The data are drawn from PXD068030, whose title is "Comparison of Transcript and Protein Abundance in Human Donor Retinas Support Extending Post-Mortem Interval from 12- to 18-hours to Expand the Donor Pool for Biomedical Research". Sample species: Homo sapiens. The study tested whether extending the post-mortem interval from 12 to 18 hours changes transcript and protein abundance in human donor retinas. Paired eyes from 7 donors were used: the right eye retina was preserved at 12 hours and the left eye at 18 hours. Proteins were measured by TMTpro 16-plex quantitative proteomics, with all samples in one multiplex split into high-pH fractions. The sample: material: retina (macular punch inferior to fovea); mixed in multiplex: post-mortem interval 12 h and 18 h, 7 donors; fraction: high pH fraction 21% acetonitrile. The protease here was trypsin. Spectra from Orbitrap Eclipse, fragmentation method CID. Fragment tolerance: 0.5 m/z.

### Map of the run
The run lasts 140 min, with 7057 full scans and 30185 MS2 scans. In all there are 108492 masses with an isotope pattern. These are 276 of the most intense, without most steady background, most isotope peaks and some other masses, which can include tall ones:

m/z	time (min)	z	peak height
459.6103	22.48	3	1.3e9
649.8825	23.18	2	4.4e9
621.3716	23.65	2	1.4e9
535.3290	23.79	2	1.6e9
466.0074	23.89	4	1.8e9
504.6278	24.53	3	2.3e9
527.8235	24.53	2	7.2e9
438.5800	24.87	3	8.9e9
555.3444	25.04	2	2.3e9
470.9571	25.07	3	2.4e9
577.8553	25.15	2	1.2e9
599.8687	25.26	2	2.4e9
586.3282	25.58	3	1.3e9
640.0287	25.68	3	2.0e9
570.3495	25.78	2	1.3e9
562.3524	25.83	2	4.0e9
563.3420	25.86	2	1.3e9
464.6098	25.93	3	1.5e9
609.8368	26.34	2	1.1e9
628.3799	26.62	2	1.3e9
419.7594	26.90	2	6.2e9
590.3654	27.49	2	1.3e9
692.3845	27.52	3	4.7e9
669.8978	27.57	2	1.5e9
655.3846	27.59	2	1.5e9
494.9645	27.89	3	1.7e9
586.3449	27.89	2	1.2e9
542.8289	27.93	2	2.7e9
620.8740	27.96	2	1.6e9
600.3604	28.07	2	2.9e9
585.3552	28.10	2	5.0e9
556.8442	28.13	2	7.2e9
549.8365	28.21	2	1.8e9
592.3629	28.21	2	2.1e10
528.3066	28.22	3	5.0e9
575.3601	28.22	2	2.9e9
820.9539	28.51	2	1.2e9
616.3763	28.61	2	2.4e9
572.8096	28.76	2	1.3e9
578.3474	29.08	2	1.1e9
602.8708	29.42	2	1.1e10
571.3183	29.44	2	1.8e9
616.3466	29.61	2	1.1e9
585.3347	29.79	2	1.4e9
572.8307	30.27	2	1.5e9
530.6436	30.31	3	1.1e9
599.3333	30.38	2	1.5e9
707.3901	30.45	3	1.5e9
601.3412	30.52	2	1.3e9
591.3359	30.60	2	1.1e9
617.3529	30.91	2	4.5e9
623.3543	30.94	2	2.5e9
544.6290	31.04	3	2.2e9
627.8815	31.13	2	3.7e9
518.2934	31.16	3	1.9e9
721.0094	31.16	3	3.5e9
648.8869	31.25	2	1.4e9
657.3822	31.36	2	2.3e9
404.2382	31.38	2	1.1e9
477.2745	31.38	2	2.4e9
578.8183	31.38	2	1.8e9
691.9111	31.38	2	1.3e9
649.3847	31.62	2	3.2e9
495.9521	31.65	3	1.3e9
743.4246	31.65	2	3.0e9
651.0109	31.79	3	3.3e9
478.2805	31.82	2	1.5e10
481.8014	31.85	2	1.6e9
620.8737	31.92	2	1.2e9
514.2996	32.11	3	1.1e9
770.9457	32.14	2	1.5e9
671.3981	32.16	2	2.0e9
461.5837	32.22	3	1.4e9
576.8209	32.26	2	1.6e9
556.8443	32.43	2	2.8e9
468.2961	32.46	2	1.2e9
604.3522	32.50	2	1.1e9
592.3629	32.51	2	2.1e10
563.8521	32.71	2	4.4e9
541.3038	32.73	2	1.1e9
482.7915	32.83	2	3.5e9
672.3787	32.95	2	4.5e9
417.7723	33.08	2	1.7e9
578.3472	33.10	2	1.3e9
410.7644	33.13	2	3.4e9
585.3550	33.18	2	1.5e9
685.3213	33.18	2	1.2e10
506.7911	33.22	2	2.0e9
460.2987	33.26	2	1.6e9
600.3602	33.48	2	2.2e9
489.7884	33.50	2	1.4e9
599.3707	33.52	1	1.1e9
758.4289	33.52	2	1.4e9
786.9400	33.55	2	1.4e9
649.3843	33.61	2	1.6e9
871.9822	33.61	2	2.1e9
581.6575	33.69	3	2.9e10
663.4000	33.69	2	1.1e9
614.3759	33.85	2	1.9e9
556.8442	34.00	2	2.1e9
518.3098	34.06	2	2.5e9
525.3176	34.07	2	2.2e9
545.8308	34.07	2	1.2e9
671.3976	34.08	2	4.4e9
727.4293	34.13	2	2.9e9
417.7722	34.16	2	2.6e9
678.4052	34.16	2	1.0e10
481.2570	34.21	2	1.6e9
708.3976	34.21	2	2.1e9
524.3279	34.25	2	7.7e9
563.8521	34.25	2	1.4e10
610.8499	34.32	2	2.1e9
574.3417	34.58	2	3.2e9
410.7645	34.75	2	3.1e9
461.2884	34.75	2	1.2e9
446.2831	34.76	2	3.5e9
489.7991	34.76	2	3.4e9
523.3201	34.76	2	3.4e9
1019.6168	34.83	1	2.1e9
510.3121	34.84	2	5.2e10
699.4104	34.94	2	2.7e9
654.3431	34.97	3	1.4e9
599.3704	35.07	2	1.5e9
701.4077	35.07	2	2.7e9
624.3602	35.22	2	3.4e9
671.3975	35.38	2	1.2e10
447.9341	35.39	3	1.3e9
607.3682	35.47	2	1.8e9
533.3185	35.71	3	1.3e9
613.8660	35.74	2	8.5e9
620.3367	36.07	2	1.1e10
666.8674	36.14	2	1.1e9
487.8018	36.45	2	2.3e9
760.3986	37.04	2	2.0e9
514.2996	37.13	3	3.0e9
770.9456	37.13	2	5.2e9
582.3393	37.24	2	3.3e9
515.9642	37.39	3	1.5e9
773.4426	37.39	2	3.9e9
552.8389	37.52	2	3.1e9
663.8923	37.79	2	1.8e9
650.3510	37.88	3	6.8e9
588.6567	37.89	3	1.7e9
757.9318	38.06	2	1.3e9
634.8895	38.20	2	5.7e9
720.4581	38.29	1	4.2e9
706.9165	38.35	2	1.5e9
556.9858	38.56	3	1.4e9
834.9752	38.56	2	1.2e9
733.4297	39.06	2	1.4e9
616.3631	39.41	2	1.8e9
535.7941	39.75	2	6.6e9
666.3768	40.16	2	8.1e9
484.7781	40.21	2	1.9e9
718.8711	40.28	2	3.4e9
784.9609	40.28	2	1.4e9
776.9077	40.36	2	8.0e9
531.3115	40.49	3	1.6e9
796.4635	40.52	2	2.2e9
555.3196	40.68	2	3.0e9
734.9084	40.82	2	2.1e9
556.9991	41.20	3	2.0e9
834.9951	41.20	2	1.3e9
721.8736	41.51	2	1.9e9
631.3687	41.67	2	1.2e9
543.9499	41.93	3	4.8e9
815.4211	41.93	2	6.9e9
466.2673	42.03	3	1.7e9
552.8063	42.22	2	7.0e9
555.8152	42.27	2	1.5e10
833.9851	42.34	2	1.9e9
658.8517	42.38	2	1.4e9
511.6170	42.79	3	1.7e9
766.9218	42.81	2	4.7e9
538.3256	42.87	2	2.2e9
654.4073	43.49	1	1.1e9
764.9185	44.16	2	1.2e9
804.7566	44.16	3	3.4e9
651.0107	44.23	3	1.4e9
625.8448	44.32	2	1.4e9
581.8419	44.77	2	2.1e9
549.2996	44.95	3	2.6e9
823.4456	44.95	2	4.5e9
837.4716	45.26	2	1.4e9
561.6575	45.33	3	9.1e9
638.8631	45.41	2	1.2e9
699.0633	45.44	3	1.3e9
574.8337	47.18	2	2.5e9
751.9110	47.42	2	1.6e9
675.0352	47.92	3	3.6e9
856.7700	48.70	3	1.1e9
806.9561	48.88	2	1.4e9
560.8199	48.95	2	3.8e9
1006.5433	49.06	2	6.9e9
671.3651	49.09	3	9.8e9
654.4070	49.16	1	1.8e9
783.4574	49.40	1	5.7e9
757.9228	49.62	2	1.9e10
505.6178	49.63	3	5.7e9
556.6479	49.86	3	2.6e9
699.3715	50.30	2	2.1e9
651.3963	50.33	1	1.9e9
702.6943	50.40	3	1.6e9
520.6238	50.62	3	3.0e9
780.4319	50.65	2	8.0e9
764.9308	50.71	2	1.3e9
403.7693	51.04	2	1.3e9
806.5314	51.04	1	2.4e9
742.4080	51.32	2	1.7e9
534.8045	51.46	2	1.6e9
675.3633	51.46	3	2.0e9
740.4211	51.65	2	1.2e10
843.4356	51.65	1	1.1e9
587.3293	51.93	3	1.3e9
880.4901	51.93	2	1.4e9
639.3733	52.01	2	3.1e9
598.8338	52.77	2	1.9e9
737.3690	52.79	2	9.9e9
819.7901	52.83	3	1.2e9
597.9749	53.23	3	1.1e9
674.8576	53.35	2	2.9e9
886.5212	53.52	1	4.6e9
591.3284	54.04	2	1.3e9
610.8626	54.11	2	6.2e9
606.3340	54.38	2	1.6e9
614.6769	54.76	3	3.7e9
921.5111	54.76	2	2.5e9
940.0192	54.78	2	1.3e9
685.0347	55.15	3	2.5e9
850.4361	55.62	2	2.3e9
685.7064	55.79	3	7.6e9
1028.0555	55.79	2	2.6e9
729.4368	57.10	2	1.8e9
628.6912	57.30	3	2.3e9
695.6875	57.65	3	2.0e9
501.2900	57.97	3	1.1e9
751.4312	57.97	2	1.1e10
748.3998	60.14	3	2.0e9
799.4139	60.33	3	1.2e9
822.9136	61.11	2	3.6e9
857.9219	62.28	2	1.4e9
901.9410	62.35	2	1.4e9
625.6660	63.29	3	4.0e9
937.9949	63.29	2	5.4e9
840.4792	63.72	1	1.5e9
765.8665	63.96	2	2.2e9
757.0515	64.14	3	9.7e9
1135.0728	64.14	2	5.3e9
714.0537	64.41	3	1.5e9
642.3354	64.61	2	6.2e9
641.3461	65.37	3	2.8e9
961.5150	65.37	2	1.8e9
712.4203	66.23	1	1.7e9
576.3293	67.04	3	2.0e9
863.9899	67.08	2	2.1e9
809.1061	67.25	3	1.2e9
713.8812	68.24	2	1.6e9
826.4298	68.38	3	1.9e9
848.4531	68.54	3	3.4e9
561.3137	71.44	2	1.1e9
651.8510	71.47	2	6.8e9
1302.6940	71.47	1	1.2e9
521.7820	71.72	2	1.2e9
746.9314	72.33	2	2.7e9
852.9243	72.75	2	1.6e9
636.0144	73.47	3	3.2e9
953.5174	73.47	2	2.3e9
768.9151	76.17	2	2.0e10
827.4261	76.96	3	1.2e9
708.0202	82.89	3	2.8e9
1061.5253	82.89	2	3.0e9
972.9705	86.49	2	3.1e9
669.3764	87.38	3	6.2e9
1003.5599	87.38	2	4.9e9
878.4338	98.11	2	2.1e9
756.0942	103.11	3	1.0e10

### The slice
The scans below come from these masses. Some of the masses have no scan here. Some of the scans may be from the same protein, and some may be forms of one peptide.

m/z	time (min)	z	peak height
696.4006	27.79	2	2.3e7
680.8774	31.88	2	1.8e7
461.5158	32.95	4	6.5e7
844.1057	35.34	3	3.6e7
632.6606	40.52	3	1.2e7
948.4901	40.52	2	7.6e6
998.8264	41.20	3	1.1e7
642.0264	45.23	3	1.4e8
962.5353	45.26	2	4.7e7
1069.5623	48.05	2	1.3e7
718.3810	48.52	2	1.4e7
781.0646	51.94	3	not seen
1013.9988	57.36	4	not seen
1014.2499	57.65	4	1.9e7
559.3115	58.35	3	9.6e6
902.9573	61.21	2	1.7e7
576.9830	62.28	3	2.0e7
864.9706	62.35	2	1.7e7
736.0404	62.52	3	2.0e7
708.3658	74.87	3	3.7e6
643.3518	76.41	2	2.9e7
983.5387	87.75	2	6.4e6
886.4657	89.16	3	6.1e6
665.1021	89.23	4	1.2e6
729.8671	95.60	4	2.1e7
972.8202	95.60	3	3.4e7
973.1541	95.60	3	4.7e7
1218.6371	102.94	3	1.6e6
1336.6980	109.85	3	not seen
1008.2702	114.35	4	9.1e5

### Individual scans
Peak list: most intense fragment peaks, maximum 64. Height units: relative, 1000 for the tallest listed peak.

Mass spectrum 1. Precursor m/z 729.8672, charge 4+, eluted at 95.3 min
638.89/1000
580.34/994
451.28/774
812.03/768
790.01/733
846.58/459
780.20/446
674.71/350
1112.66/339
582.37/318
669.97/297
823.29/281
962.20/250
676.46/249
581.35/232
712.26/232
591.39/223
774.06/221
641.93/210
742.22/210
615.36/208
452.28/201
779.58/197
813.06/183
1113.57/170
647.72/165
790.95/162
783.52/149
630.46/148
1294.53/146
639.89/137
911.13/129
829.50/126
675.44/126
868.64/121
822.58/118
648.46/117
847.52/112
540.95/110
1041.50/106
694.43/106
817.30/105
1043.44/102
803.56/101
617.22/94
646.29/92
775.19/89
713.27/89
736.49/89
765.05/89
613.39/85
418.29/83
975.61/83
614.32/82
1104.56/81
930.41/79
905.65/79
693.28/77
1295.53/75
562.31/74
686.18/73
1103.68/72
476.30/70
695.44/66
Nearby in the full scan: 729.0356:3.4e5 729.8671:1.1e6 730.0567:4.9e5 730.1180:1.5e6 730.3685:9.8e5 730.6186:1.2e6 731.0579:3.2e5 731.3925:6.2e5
Candidate sequences:
#1 (tmtpro)-MAEDEAETIGNLIEEC(cam)GGLEK(tmtpro) (prob. 0.90)
Fragment annotation: 451.28 is y1, 452.28 is y1 13C, 476.30 is b6^2, 562.31 is y2-H2O, 580.34 is y2, 581.35 is y2 13C, 613.39 is y8^2, 669.97 is y9^2, 675.44 is y3-H2O, 676.46 is b10^2 or y3-NH3, 693.28 is y3, 783.52 is y11^2, 790.01 is b12^2, 812.03 is y12^2, 846.58 is b13^2, 868.64 is y13^2, 911.13 is b14^2, 975.61 is b15^2, 1103.68 is b18-H2O^2, 1112.66 is b18^2, 1294.53 is b9, 1295.53 is b9 13C

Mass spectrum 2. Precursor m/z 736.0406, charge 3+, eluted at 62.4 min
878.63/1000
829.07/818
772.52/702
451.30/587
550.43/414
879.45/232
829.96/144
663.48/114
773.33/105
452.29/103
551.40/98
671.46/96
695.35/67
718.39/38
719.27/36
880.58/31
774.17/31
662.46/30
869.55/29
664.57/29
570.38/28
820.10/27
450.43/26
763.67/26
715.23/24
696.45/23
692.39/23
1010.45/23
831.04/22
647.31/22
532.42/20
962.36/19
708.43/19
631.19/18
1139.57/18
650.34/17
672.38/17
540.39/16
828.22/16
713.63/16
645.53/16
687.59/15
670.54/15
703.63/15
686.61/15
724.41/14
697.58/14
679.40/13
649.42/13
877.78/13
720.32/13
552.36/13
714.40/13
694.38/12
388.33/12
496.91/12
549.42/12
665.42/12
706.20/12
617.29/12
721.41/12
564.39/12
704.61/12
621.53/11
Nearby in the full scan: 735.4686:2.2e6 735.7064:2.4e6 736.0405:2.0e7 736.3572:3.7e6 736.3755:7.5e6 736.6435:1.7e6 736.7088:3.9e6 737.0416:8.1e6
Candidate sequences:
#1 (tmtpro)-DMQPSM(ox)ESDMALVK(tmtpro) (prob. 0.65)
#2 (tmtpro)-DM(ox)QPSMESDMALVK(tmtpro) (prob. 0.35)
Fragment annotation under the best match: 451.30 is y1, 452.29 is y1 13C, 532.42 is y2-H2O, 550.43 is y2, 570.38 is b7^2, 663.48 is y3, 664.57 is y3 13C, 671.46 is b9^2, 772.52 is b11^2, 829.07 is b12^2, 869.55 is b13-H2O^2, 878.63 is b13^2, 1010.45 is b6

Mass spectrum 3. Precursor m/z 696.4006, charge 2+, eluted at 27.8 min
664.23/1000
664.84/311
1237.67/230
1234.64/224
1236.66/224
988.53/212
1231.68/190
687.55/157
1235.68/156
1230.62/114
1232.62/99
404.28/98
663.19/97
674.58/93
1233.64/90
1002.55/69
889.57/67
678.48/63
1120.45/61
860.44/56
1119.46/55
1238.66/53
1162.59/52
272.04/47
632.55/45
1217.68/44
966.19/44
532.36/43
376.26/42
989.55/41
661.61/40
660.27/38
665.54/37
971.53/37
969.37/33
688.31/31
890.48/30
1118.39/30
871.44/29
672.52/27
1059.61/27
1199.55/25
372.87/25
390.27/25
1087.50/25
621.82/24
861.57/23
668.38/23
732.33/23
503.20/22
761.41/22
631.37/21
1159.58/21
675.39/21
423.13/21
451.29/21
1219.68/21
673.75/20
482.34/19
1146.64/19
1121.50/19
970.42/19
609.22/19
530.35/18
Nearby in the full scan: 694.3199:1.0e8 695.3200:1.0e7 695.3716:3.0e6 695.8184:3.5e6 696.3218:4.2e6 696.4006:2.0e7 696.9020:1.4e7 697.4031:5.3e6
Candidate sequences:
#1 (tmtpro)-VQQTQIGSAR (prob. 0.99)
Fragment annotation: 376.26 is a1, 390.27 is y4, 404.28 is b1, 503.20 is y5, 532.36 is b2, 631.37 is y6, 632.55 is a3, 660.27 is b3, 687.55 is precursor-H2O^2, 732.33 is y7, 761.41 is b4, 860.44 is y8, 871.44 is b5-H2O, 889.57 is b5, 890.48 is b5 13C, 971.53 is y9-NH3, 988.53 is y9, 989.55 is y9 13C, 1002.55 is b6, 1059.61 is b7, 1146.64 is b8, 1217.68 is b9

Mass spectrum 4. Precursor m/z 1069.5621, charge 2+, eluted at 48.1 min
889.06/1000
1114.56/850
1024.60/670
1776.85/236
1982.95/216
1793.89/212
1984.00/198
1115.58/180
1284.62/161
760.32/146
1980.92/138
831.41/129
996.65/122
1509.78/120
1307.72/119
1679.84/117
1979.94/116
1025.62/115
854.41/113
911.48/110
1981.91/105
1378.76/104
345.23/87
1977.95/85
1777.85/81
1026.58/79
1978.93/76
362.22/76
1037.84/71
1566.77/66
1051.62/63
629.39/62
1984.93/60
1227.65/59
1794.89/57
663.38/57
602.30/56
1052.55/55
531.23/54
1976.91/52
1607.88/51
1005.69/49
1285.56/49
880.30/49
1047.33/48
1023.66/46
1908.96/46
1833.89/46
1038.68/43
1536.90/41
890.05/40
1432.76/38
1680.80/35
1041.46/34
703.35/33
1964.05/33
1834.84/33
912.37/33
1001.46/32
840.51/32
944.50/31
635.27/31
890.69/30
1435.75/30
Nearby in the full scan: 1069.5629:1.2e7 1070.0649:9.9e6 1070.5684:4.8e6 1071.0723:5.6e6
Candidate sequences:
#1 (tmtpro)-GPP(ox)GPQGLP(ox)GLAGTAGEP(ox)GR (prob. 0.75)
Fragment annotation: 345.23 is y3, 362.22 is b1, 531.23 is y5, 602.30 is y6, 629.39 is b4, 703.35 is y7, 760.32 is y8, 831.41 is y9, 840.51 is y18^2, 854.41 is b6, 889.06 is y19^2, 911.48 is b7, 912.37 is b7 13C, 944.50 is y10, 996.65 is a8, 1001.46 is y11, 1024.60 is b8, 1025.62 is b8 13C, 1114.56 is y12, 1115.58 is y12 13C, 1227.65 is y13, 1284.62 is y14, 1285.56 is y14 13C, 1307.72 is b11, 1378.76 is b12, 1435.75 is b13, 1509.78 is y16, 1536.90 is b14, 1566.77 is y17, 1607.88 is b15, 1679.84 is y18, 1680.80 is y18 13C, 1776.85 is y19, 1777.85 is y19 13C, 1793.89 is b17, 1794.89 is b17 13C, 1964.05 is b19

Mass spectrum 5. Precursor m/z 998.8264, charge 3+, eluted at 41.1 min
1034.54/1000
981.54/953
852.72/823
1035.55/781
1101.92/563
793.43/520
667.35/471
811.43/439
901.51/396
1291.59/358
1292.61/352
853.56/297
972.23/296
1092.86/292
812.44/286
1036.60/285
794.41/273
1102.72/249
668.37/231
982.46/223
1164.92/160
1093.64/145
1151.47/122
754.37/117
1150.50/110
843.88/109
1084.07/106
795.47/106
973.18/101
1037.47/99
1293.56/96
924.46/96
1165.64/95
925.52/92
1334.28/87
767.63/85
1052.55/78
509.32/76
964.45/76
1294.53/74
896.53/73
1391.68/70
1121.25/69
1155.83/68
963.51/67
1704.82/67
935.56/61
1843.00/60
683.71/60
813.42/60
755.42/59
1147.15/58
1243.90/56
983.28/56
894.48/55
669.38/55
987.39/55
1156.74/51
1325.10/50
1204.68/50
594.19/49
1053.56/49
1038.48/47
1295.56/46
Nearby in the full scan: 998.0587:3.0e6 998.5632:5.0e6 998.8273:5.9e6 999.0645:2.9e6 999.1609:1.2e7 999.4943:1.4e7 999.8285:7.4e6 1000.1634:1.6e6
Candidate sequences:
#1 (tmtpro)-GFP(ox)GNP(ox)GAP(ox)GSP(ox)GPAGQQGAIGSP(ox)GPAGPR (prob. 0.60)
Fragment annotation: 509.32 is b2, 667.35 is y7, 668.37 is y7 13C, 754.37 is y8, 755.42 is y8 13C, 767.63 is y17^2, 793.43 is b5, 811.43 is y9, 812.44 is y9 13C, 852.72 is y19^2, 924.46 is y10, 935.56 is a7, 963.51 is b7, 972.23 is b18^2 or y22-H2O^2, 1034.54 is b8, 1035.55 is b8 13C, 1052.55 is y12, 1053.56 is y12 13C, 1092.86 is b21^2 or y25-H2O^2, 1101.92 is y25^2, 1121.25 is b22^2, 1164.92 is b23^2, 1204.68 is b10, 1291.59 is b11, 1292.61 is b11 13C

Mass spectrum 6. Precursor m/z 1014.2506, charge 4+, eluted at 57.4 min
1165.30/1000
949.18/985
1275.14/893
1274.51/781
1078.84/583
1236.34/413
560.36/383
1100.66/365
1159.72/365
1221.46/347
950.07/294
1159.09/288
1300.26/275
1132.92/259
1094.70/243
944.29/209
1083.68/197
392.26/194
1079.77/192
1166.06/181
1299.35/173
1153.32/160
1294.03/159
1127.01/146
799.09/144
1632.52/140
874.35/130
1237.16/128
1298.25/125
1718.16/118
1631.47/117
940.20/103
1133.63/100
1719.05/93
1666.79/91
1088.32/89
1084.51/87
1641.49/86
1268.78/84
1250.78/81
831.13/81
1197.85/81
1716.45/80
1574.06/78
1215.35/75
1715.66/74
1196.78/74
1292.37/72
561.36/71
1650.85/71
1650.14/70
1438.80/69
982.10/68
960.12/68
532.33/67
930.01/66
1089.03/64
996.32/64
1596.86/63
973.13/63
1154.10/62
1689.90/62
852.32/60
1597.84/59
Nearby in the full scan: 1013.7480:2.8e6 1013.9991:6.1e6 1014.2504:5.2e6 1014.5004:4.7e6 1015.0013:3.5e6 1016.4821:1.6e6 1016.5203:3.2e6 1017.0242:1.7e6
Candidate sequences:
#1 (tmtpro)-SPAPPPPAVFPAARPEPGDGLSSPAGGSYETGDRDDGR via the M+2 peak (prob. 0.90)
Fragment annotation: 392.26 is b1, 532.33 is a3, 560.36 is b3, 561.36 is b3 13C, 831.13 is b14^2, 874.35 is y8-NH3, 930.01 is y28^3, 944.29 is b16^2, 949.18 is y19^2, 1078.84 is b19^2, 1083.68 is y22^2, 1100.66 is b9-H2O or y33^3, 1132.92 is y34^3, 1165.30 is y35^3, 1196.78 is y24^2, 1197.85 is b34^3, 1236.34 is b35^3, 1250.78 is b23^2, 1274.51 is y25^2 or b36^3, 1299.35 is b24^2, 1650.14 is y33^2, 1718.16 is b33^2

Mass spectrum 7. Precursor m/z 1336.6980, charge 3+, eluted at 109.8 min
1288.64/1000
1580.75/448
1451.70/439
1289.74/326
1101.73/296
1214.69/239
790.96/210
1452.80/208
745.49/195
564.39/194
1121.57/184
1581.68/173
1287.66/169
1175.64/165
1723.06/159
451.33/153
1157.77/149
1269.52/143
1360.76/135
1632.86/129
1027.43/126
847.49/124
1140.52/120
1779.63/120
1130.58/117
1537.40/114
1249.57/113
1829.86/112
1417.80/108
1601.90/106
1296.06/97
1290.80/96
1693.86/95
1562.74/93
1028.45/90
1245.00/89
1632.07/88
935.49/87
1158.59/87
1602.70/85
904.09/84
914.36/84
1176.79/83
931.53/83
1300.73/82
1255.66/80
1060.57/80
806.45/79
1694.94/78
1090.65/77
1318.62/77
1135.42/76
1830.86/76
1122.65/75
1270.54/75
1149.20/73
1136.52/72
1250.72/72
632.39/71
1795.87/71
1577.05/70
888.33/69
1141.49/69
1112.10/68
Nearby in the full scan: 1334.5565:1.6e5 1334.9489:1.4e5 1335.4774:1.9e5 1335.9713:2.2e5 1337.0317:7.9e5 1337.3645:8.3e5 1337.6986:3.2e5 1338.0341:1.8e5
Candidate sequences:
#1 (tmtpro)-LTIIGEEDLPSEEVDQELIEDSQWEEILK(tmtpro) (prob. 0.99)
Fragment annotation: 451.33 is y1, 564.39 is y2, 632.39 is b3, 745.49 is b4, 790.96 is y10^2, 806.45 is y4, 847.49 is y11^2, 904.09 is y12^2, 931.53 is b6, 935.49 is y5, 1060.57 is b7, 1101.73 is b17^2, 1121.57 is y6, 1122.65 is y6 13C, 1130.58 is y16-H2O^2, 1149.20 is b18-H2O^2, 1175.64 is b8, 1176.79 is b8 13C, 1214.69 is b19^2, 1249.57 is y7, 1250.72 is y7 13C, 1288.64 is b9, 1289.74 is b9 13C, 1318.62 is y8-H2O, 1360.76 is y20^2, 1451.70 is y9, 1452.80 is y9 13C, 1537.40 is b24^2, 1562.74 is y10-H2O, 1580.75 is y10, 1581.68 is y10 13C, 1601.90 is b12 or b25^2, 1632.07 is y25^2, 1693.86 is y11, 1694.94 is y11 13C, 1723.06 is b27^2, 1779.63 is b28^2, 1795.87 is y28^2, 1829.86 is b14, 1830.86 is b14 13C

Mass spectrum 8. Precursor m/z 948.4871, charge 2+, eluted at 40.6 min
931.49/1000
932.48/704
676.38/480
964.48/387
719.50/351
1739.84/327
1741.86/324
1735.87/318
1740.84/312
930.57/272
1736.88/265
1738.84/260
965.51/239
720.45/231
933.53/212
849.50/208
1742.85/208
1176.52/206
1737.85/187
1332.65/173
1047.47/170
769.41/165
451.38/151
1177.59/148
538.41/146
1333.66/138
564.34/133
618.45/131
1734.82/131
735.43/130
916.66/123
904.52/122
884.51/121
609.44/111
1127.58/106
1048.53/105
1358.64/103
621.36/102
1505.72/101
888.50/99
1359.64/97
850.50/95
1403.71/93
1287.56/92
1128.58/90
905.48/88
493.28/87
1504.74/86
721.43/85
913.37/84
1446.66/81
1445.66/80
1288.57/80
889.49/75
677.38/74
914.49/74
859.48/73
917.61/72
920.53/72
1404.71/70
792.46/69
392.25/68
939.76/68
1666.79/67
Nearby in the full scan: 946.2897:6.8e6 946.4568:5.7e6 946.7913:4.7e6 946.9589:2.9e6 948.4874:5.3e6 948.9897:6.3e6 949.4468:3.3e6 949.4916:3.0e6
Candidate sequences:
#1 (tmtpro)-STAGVEDYC(cam)ASK(tmtpro) (prob. 0.99)
Fragment annotation: 392.25 is b1, 451.38 is y1, 493.28 is b2, 538.41 is y2, 564.34 is b3, 609.44 is y3, 621.36 is b4, 720.45 is b5, 721.43 is b5 13C, 769.41 is y4, 849.50 is b6, 850.50 is b6 13C, 939.76 is precursor-H2O^2, 964.48 is b7, 965.51 is b7 13C, 1047.47 is y6, 1048.53 is y6 13C, 1127.58 is b8, 1128.58 is b8 13C, 1176.52 is y7, 1177.59 is y7 13C, 1287.56 is b9, 1288.57 is b9 13C, 1332.65 is y9, 1333.66 is y9 13C, 1358.64 is b10, 1359.64 is b10 13C, 1403.71 is y10, 1404.71 is y10 13C, 1445.66 is b11, 1446.66 is b11 13C, 1504.74 is y11, 1505.72 is y11 13C

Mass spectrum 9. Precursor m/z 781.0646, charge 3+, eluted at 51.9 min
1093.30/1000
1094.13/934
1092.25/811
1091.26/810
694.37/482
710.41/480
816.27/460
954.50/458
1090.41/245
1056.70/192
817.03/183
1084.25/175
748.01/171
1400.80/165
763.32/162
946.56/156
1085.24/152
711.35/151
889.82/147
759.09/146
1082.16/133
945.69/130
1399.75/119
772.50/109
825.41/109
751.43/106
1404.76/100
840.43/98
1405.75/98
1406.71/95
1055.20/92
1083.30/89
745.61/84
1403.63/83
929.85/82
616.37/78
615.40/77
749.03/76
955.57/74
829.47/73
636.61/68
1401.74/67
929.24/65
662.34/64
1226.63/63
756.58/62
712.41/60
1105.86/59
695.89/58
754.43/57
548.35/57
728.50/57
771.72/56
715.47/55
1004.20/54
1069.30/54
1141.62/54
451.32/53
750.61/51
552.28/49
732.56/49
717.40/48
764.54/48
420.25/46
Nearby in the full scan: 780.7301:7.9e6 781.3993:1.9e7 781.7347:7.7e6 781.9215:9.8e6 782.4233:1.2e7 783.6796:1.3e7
Candidate sequences:
#1 (tmtpro)-ENYEK(tmtpro)DEDFLSSTR (prob. 0.99)
Fragment annotation: 548.35 is b2, 694.37 is b6^2 or b3-NH3, 710.41 is y6, 751.43 is y10^2, 759.09 is b7^2, 816.27 is y11^2 or b8^2, 825.41 is y7, 840.43 is b4, 889.82 is b9^2, 945.69 is y13-H2O^2, 946.56 is b10^2, 954.50 is y8 or y13^2, 1069.30 is y9, 1084.25 is b13^2

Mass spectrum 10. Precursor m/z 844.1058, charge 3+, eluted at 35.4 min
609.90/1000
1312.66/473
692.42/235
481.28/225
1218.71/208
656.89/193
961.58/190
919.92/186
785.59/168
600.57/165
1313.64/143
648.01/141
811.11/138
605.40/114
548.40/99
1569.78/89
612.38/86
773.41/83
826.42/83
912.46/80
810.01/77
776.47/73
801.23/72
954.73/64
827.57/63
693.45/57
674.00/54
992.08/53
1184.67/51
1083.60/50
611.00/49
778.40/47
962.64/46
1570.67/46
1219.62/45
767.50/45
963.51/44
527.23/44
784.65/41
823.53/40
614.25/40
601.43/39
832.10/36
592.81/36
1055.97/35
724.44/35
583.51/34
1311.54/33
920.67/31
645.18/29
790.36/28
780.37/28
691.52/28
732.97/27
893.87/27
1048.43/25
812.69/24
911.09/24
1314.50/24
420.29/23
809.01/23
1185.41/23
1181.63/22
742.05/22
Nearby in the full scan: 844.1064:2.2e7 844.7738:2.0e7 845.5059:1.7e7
Candidate sequences:
#1 (tmtpro)-DGPP(ox)GPAGNTGAP(ox)GSP(ox)GVSGPK(tmtpro) (prob. 0.70)
Fragment annotation: 420.29 is b1, 481.28 is y7^2, 548.40 is y2, 605.40 is y3, 609.90 is y10^2, 612.38 is b11-H2O^2, 648.01 is b12-H2O^2, 656.89 is b12^2, 674.00 is y12^2, 692.42 is y4, 693.45 is y4 13C, 724.44 is y13^2, 732.97 is b14-H2O^2, 742.05 is b14^2, 776.47 is b15-H2O^2, 785.59 is b15^2, 810.01 is y15^2, 823.53 is b6-H2O, 911.09 is b18-H2O^2, 912.46 is b7, 919.92 is b18^2, 961.58 is y7, 962.64 is y7 13C, 992.08 is b20^2, 1055.97 is y21^2, 1083.60 is b9, 1184.67 is b10, 1218.71 is y10, 1219.62 is y10 13C, 1312.66 is b12, 1313.64 is b12 13C, 1569.78 is b15, 1570.67 is b15 13C

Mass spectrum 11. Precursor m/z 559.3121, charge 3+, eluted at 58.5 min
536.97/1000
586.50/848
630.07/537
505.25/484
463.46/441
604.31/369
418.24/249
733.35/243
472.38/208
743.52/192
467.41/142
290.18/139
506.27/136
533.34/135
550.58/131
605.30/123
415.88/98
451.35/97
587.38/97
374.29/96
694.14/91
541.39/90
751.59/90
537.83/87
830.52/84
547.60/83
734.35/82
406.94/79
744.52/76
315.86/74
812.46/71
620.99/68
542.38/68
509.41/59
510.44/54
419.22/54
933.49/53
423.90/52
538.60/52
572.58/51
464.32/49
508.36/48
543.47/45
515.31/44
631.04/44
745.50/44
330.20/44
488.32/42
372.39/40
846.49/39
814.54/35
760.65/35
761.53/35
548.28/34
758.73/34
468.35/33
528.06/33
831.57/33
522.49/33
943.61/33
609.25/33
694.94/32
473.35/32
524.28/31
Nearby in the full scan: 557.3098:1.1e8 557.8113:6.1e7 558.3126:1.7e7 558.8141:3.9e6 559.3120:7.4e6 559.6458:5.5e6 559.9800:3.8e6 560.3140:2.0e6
Candidate sequences:
#1 (tmtpro)-EVPISLEVSQDR (prob. 0.99)
Fragment annotation: 290.18 is y2, 418.24 is y3, 419.22 is y3 13C, 423.90 is y7^2, 463.46 is b6-H2O^2, 467.41 is y8^2, 472.38 is b6^2, 505.25 is y4, 506.27 is y4 13C, 533.34 is b2, 536.97 is b7^2, 586.50 is b8^2, 604.31 is y5, 605.30 is y5 13C, 630.07 is b9^2, 694.14 is b10^2, 733.35 is y6, 734.35 is y6 13C, 743.52 is b4, 744.52 is b4 13C, 751.59 is b11^2, 812.46 is b5-H2O, 830.52 is b5, 831.57 is b5 13C, 846.49 is y7, 933.49 is y8, 943.61 is b6

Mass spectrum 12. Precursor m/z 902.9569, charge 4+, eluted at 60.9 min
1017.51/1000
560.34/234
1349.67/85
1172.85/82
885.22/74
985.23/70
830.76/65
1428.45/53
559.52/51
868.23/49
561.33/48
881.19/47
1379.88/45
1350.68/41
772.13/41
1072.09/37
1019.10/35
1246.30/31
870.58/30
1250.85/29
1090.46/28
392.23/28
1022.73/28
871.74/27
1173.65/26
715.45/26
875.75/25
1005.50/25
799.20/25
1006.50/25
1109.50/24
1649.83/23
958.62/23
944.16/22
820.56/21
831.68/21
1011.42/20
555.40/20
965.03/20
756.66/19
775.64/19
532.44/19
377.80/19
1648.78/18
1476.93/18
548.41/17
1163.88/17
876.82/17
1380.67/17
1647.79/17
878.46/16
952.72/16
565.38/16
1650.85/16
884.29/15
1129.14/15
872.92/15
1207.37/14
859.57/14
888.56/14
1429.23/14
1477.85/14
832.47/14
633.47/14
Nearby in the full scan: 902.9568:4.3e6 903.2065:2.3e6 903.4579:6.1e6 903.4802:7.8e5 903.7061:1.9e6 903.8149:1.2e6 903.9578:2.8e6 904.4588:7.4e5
Candidate sequences:
#1 (tmtpro)-SPAPPPPAVFPAARPEPGDGLSSPAGGSYETGDR (prob. 0.90)
Fragment annotation: 392.23 is b1, 560.34 is b3, 561.33 is b3 13C, 944.16 is b16^2, 1017.51 is y31^3, 1109.50 is y11, 1172.85 is y24^2, 1246.30 is y25^2, 1250.85 is b23^2, 1379.88 is y28^2, 1428.45 is y29^2

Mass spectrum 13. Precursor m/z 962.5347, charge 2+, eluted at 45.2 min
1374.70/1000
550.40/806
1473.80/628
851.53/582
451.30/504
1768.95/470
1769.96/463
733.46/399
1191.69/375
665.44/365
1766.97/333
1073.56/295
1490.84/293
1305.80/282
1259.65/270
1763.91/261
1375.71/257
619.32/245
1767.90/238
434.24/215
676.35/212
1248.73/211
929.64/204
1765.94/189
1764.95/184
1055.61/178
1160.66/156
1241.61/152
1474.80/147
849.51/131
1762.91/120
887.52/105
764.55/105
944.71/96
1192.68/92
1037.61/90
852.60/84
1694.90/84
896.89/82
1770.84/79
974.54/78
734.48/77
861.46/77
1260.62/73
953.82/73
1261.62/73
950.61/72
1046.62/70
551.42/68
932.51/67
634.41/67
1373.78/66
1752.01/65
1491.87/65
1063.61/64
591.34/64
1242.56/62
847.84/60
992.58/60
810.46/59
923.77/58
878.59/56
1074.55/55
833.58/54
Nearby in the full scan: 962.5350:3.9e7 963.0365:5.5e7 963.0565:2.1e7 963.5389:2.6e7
Candidate sequences:
#1 (tmtpro)-EGQGGPGSVSVDVK(tmtpro) (prob. 0.99)
Fragment annotation: 434.24 is b1, 451.30 is y1, 550.40 is y2, 551.42 is y2 13C, 591.34 is a3, 619.32 is b3, 665.44 is y3, 676.35 is b4, 733.46 is b5, 734.48 is b5 13C, 764.55 is y4, 833.58 is y5-H2O, 851.53 is y5, 852.60 is y5 13C, 887.52 is b7, 932.51 is y6-H2O, 950.61 is y6, 974.54 is b8, 1037.61 is y7, 1055.61 is b9-H2O, 1073.56 is b9, 1074.55 is b9 13C, 1160.66 is b10, 1191.69 is y9, 1192.68 is y9 13C, 1241.61 is b11-H2O, 1248.73 is y10, 1259.65 is b11, 1260.62 is b11 13C, 1305.80 is y11, 1374.70 is b12, 1375.71 is b12 13C, 1473.80 is b13, 1474.80 is b13 13C, 1490.84 is y13, 1491.87 is y13 13C

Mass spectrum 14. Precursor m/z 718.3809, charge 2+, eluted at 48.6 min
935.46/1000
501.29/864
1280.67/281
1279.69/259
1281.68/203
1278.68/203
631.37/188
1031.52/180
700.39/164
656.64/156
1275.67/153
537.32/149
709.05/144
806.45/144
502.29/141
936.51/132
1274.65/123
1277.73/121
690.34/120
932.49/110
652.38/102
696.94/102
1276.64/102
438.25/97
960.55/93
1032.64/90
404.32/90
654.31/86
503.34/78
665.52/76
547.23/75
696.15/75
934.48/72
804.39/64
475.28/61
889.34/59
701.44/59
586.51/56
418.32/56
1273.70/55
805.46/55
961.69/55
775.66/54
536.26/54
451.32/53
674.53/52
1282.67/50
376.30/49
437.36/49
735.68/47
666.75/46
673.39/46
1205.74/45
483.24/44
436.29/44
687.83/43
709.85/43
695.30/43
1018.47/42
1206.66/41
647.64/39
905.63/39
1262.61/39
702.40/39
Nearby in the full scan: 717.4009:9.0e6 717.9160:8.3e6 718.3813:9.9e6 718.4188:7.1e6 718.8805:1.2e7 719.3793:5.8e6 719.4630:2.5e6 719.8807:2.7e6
Candidate sequences:
#1 (tmtpro)-LELC(cam)DPTQR (prob. 0.90)
Fragment annotation: 404.32 is y3, 418.32 is b1, 483.24 is y4-H2O, 501.29 is y4, 502.29 is y4 13C, 547.23 is b2, 889.34 is y7, 935.46 is b5, 936.51 is b5 13C, 1018.47 is y8

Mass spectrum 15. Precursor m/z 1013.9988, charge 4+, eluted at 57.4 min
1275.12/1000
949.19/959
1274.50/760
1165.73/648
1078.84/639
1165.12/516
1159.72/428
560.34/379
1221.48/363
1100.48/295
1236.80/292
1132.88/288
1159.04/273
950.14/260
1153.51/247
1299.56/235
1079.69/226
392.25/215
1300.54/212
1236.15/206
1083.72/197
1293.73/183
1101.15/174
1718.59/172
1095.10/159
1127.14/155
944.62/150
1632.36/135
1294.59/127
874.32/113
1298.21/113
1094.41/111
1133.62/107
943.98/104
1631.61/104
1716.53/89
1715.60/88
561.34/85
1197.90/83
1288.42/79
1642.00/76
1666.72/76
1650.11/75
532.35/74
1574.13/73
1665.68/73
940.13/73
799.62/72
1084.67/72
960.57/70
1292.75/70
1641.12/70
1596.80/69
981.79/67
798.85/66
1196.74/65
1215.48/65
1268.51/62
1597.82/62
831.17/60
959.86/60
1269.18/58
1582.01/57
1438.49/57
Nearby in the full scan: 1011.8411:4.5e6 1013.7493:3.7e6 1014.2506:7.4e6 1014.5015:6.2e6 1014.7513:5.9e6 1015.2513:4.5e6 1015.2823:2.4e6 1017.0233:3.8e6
Candidate sequences:
#1 (tmtpro)-SPAPPPPAVFPAARPEPGDGLSSPAGGSYETGDRDDGR via the M+1 peak (prob. 0.40)
Fragment annotation: 392.25 is b1, 532.35 is a3, 560.34 is b3, 561.34 is b3 13C, 831.17 is b14^2, 874.32 is y8-NH3, 940.13 is y19-H2O^2, 943.98 is b16^2, 949.19 is y19^2, 1078.84 is b19^2, 1083.72 is y22^2, 1100.48 is y33^3 or b9-H2O, 1132.88 is y34^3, 1165.12 is y35^3, 1196.74 is y24^2, 1236.15 is b35^3, 1274.50 is y25^2 or b36^3, 1293.73 is b37^3, 1299.56 is b24^2, 1438.49 is y14-NH3, 1631.61 is b31^2, 1650.11 is y33^2

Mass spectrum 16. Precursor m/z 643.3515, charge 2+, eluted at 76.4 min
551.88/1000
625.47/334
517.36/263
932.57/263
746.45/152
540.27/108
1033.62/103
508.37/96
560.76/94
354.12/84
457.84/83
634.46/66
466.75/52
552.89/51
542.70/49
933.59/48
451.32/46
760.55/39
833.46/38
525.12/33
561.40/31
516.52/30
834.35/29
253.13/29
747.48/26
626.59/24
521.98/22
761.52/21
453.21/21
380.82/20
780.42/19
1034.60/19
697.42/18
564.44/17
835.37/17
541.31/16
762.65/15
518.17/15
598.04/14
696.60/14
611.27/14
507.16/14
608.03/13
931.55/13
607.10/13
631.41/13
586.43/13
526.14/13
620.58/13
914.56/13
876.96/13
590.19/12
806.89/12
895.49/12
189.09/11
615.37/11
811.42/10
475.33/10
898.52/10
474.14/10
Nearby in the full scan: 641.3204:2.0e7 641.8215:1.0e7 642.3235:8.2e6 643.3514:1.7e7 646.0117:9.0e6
Candidate sequences:
#1 (tmtpro)-GIDGVSVTSF (prob. 0.99)
Fragment annotation: 253.13 is y2, 354.12 is y3, 453.21 is y4, 540.27 is y5, 541.31 is y5 13C, 634.46 is precursor-H2O^2, 746.45 is b5, 747.48 is b5 13C, 833.46 is b6, 932.57 is b7, 933.59 is b7 13C, 1033.62 is b8, 1034.60 is b8 13C

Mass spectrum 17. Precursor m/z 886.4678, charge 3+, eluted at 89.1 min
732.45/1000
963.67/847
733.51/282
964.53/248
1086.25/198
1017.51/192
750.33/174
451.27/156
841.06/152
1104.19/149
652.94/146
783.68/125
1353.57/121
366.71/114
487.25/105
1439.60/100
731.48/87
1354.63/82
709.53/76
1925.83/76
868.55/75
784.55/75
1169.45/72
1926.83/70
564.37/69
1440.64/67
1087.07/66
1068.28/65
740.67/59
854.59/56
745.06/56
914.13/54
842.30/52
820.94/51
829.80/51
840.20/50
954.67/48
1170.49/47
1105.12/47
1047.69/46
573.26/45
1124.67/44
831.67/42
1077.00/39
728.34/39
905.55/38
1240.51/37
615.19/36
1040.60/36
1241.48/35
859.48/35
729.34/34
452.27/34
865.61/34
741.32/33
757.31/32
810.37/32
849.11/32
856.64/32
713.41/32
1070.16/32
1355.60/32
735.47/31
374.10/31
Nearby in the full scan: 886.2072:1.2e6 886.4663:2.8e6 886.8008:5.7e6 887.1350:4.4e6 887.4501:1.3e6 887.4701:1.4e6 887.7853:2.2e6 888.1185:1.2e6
Candidate sequences:
#1 NVC(cam)LPPEMEVALTEDQVPALK(tmtpro) (prob. 0.99)
Fragment annotation: 366.71 is y4^2, 374.10 is b3, 451.27 is y1, 452.27 is y1 13C, 487.25 is b4, 564.37 is y2, 652.94 is y9^2, 709.53 is y10^2, 732.45 is y4, 733.51 is y4 13C, 745.06 is y11^2, 783.68 is b14-H2O^2 or b14-NH3^2, 810.37 is b7, 831.67 is y5, 841.06 is b15-H2O^2, 859.48 is y13^2, 963.67 is b17^2, 1047.69 is b19^2, 1077.00 is y17-H2O^2, 1086.25 is y17^2, 1104.19 is b20^2, 1169.45 is b10, 1170.49 is b10 13C, 1240.51 is b11, 1241.48 is b11 13C, 1353.57 is b12, 1354.63 is b12 13C, 1925.83 is b17, 1926.83 is b17 13C

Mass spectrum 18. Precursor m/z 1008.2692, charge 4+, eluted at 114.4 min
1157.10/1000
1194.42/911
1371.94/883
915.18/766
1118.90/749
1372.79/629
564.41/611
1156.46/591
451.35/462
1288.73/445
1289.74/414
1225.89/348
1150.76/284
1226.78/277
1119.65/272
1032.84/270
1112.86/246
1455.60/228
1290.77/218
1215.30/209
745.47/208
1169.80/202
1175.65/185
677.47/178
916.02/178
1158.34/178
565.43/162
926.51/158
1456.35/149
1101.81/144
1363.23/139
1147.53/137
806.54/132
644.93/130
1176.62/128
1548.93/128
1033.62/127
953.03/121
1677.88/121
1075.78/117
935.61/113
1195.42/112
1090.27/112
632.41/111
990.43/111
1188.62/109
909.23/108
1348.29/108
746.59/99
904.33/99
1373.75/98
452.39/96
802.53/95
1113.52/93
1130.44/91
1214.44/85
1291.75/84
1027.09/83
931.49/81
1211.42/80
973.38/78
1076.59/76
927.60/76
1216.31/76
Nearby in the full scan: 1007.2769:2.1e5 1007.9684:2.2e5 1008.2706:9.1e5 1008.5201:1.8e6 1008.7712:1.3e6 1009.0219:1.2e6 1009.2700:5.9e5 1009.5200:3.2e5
Candidate sequences: unassigned

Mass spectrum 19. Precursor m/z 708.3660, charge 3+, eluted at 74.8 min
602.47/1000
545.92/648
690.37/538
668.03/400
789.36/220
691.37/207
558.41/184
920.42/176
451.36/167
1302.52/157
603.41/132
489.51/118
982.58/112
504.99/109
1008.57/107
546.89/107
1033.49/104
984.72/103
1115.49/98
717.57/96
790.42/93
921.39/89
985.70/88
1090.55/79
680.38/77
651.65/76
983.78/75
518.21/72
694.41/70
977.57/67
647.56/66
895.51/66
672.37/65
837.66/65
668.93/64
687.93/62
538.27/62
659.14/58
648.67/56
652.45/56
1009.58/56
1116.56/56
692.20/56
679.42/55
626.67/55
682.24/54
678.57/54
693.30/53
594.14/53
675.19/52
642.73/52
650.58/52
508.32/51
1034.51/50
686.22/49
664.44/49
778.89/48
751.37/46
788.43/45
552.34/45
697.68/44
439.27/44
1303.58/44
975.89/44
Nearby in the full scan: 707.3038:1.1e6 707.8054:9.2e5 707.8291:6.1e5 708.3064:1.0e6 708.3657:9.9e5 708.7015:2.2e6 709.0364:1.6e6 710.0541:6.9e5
Candidate sequences:
#1 (tmtpro)-LMQGDQILMVN(deam)GEDVR (prob. 0.85)
Fragment annotation: 518.21 is y4, 545.92 is b7^2, 602.47 is b8^2, 668.03 is b9^2, 672.37 is y6-H2O, 690.37 is y6, 691.37 is y6 13C, 717.57 is b10^2, 789.36 is y7, 790.42 is y7 13C, 920.42 is y8, 921.39 is y8 13C, 977.57 is b6, 1033.49 is y9, 1034.51 is y9 13C, 1090.55 is b7

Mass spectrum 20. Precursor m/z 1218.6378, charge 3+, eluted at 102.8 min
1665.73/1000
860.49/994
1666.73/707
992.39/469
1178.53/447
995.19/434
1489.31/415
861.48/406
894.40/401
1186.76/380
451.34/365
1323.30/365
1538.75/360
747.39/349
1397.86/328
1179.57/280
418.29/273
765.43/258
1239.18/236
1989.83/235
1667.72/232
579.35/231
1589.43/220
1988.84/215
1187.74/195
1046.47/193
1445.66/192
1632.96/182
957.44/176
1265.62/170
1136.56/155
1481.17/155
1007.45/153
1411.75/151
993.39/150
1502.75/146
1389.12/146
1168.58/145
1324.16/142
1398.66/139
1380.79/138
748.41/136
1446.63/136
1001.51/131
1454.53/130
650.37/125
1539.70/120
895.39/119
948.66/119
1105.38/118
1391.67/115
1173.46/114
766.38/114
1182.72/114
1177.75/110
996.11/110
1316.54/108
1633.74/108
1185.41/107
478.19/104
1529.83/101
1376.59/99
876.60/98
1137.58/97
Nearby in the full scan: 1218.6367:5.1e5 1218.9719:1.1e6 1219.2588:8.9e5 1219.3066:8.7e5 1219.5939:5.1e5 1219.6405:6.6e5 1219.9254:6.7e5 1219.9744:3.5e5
Candidate sequences:
#1 (tmtpro)-NTNILPTEEEGYPLLSAEIEEIEDAQK(tmtpro) (prob. 0.99)
Fragment annotation: 451.34 is y1, 579.35 is y2, 650.37 is y3, 747.39 is b4, 748.41 is b4 13C, 765.43 is y4, 766.38 is y4 13C, 860.49 is b5, 861.48 is b5 13C, 894.40 is y5, 895.39 is y5 13C, 957.44 is b6, 995.19 is y15^2 or b15^2, 1007.45 is y6, 1105.38 is y17^2, 1136.56 is y7, 1137.58 is y7 13C, 1265.62 is y8, 1316.54 is b9, 1380.79 is b22^2, 1397.86 is y22^2, 1454.53 is y23^2, 1502.75 is b11 or b24^2, 1538.75 is b25^2, 1665.73 is y12 or b12, 1988.84 is y15 or b15

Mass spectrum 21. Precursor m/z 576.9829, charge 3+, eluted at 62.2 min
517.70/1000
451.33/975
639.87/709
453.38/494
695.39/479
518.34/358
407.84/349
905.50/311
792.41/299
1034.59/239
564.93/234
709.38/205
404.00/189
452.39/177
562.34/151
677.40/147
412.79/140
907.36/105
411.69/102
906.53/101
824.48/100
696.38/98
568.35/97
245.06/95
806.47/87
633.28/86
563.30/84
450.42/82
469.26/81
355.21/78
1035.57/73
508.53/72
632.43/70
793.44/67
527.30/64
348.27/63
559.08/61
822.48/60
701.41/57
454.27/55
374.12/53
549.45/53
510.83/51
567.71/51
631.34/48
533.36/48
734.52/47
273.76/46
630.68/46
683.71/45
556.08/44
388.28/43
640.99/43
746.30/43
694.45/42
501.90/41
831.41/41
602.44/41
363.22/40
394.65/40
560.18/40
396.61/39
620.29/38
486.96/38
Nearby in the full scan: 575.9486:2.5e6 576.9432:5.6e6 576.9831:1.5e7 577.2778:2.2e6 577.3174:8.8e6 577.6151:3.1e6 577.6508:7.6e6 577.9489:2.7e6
Candidate sequences:
#1 (tmtpro)-VIDC(cam)LEDEK(tmtpro) (prob. 0.99)
Fragment annotation: 348.27 is y3^2, 412.79 is y4^2, 451.33 is y1, 452.39 is y1 13C, 453.38 is b5^2, 469.26 is y5^2, 517.70 is b6^2, 549.45 is y6^2, 562.34 is y2-H2O, 632.43 is b3, 639.87 is b8^2, 677.40 is y3-H2O, 695.39 is y3, 696.38 is y3 13C, 792.41 is b4, 793.44 is b4 13C, 806.47 is y4-H2O, 824.48 is y4, 905.50 is b5, 906.53 is b5 13C, 1034.59 is b6, 1035.57 is b6 13C

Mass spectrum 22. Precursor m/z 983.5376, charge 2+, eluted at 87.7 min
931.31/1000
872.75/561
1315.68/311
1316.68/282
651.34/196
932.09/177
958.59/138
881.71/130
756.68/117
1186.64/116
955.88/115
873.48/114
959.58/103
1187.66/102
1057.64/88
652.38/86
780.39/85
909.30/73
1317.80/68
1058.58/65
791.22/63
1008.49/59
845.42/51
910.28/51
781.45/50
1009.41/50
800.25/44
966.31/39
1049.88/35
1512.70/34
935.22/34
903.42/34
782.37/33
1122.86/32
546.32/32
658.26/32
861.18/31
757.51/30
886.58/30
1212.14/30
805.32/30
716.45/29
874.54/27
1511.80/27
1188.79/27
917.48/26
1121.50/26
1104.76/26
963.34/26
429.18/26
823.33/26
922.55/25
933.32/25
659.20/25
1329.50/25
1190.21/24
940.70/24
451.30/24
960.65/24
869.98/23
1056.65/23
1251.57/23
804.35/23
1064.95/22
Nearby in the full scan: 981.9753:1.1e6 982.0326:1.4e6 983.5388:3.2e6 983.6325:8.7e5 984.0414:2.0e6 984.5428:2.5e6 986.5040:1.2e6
Candidate sequences:
#1 (tmtpro)-VVNVEIVEEPVSYVS (prob. 0.99)
Fragment annotation: 651.34 is y6, 652.38 is y6 13C, 716.45 is b4, 780.39 is y7, 781.45 is y7 13C, 845.42 is b5, 940.70 is b6-H2O, 958.59 is b6, 959.58 is b6 13C, 1008.49 is y9, 1057.64 is b7, 1058.58 is b7 13C, 1121.50 is y10, 1186.64 is b8, 1187.66 is b8 13C, 1315.68 is b9, 1316.68 is b9 13C, 1511.80 is b11

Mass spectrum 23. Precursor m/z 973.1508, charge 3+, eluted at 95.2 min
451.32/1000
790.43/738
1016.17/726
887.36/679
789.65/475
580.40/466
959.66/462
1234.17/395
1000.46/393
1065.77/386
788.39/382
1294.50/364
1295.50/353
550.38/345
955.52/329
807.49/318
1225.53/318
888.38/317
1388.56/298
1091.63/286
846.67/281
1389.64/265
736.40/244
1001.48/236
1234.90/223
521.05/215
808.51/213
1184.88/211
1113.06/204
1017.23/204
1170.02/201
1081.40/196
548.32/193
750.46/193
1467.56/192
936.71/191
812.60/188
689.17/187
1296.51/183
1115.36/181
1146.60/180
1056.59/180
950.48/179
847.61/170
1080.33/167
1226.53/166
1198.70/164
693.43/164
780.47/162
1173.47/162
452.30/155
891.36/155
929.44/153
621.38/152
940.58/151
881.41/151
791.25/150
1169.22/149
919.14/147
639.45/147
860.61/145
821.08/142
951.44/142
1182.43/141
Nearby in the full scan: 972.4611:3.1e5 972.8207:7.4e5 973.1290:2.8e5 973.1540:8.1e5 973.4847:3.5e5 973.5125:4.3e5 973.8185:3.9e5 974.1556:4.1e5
Against scan 1, this peptide measures about 0.99 Da heavier. The peaks in common include scan 1's b9, b12^2, b18^2, y1, y2 and y3.
Candidate sequences:
#1 (tmtpro)-MAEDEAETIGN(deam)LIEEC(cam)GGLEK(tmtpro) (prob. 0.55)
Fragment annotation: 451.32 is y1, 452.30 is y1 13C, 580.40 is y2, 693.43 is y3, 750.46 is y4, 790.43 is b12^2, 807.49 is y5, 808.51 is y5 13C, 812.60 is y12^2, 950.48 is y6-NH3, 1113.06 is b18^2, 1170.02 is b19^2, 1225.53 is y8, 1226.53 is y8 13C, 1234.17 is b20^2, 1294.50 is b9, 1295.50 is b9 13C

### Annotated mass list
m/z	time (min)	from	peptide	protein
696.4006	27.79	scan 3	(tmtpro)-VQQTQIGSAR	LPCAT2
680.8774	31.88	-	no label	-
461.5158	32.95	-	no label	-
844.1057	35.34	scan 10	(tmtpro)-DGPP(ox)GPAGNTGAP(ox)GSP(ox)GVSGPK(tmtpro) (uncertain)	COL3A1, if the peptide is right
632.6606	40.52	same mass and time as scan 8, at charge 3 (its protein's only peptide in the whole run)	(tmtpro)-STAGVEDYC(cam)ASK(tmtpro)	RDH10 (rests on one peptide)
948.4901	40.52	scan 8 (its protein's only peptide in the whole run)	(tmtpro)-STAGVEDYC(cam)ASK(tmtpro)	RDH10 (rests on one peptide)
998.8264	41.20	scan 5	(tmtpro)-GFP(ox)GNP(ox)GAP(ox)GSP(ox)GPAGQQGAIGSP(ox)GPAGPR (uncertain)	COL3A1, if the peptide is right
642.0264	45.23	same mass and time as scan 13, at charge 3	(tmtpro)-EGQGGPGSVSVDVK(tmtpro)	SYNM
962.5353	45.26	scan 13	(tmtpro)-EGQGGPGSVSVDVK(tmtpro)	SYNM
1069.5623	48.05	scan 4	(tmtpro)-GPP(ox)GPQGLP(ox)GLAGTAGEP(ox)GR (uncertain)	COL3A1, if the peptide is right
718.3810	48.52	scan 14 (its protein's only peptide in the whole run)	(tmtpro)-LELC(cam)DPTQR	SLC22A17 (rests on one peptide)
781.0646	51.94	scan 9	(tmtpro)-ENYEK(tmtpro)DEDFLSSTR	MPDZ
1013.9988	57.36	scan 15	(tmtpro)-SPAPPPPAVFPAARPEPGDGLSSPAGGSYETGDRDDGR via the M+1 peak (only a guess)	MEF2D, if the peptide is right
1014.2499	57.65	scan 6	(tmtpro)-SPAPPPPAVFPAARPEPGDGLSSPAGGSYETGDRDDGR via the M+2 peak	MEF2D
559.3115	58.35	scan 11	(tmtpro)-EVPISLEVSQDR	SYNM
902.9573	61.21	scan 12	(tmtpro)-SPAPPPPAVFPAARPEPGDGLSSPAGGSYETGDR	MEF2D
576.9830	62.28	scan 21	(tmtpro)-VIDC(cam)LEDEK(tmtpro)	SYNM
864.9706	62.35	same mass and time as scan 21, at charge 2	(tmtpro)-VIDC(cam)LEDEK(tmtpro)	SYNM
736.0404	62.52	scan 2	(tmtpro)-DMQPSM(ox)ESDMALVK(tmtpro) (site uncertain)	MAP4
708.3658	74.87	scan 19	(tmtpro)-LMQGDQILMVN(deam)GEDVR	MPDZ
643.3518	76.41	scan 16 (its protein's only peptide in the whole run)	(tmtpro)-GIDGVSVTSF	NIF3L1 (rests on one peptide)
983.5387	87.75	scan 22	(tmtpro)-VVNVEIVEEPVSYVS	SYNM
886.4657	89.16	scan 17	NVC(cam)LPPEMEVALTEDQVPALK(tmtpro)	MAP4
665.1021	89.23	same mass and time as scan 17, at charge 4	NVC(cam)LPPEMEVALTEDQVPALK(tmtpro)	MAP4
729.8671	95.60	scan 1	(tmtpro)-MAEDEAETIGNLIEEC(cam)GGLEK(tmtpro)	KPNA4
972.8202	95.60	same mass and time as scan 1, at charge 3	(tmtpro)-MAEDEAETIGNLIEEC(cam)GGLEK(tmtpro)	KPNA4
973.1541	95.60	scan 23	(tmtpro)-MAEDEAETIGN(deam)LIEEC(cam)GGLEK(tmtpro) (uncertain)	KPNA4, if the peptide is right
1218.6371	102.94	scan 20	(tmtpro)-NTNILPTEEEGYPLLSAEIEEIEDAQK(tmtpro)	MPDZ
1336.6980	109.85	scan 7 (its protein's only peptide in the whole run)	(tmtpro)-LTIIGEEDLPSEEVDQELIEDSQWEEILK(tmtpro)	BPNT1 (rests on one peptide)
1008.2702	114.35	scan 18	no label	-

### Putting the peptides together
- Scans 2 and 17: 2 peptides of Microtubule-associated protein 4 (MAP4, P27816). These scans cover residues 291-304 and 533-553 of its 1152 residues.
- Scans 6 and 12: 2 peptides of Myocyte-specific enhancer factor 2D (MEF2D, Q14814). These scans cover residues 450-487 of its 521 residues. Scan 15 may belong here too.
- Scans 9, 19 and 20: 3 peptides of Multiple PDZ domain protein (MPDZ, O75970). These scans cover residues 492-532 and 1766-1781 of its 2070 residues.
- Scans 11, 13, 21 and 22: 4 peptides of Synemin (SYNM, O15061). These scans cover residues 272-280, 576-587, 743-757 and 974-987 of its 1565 residues.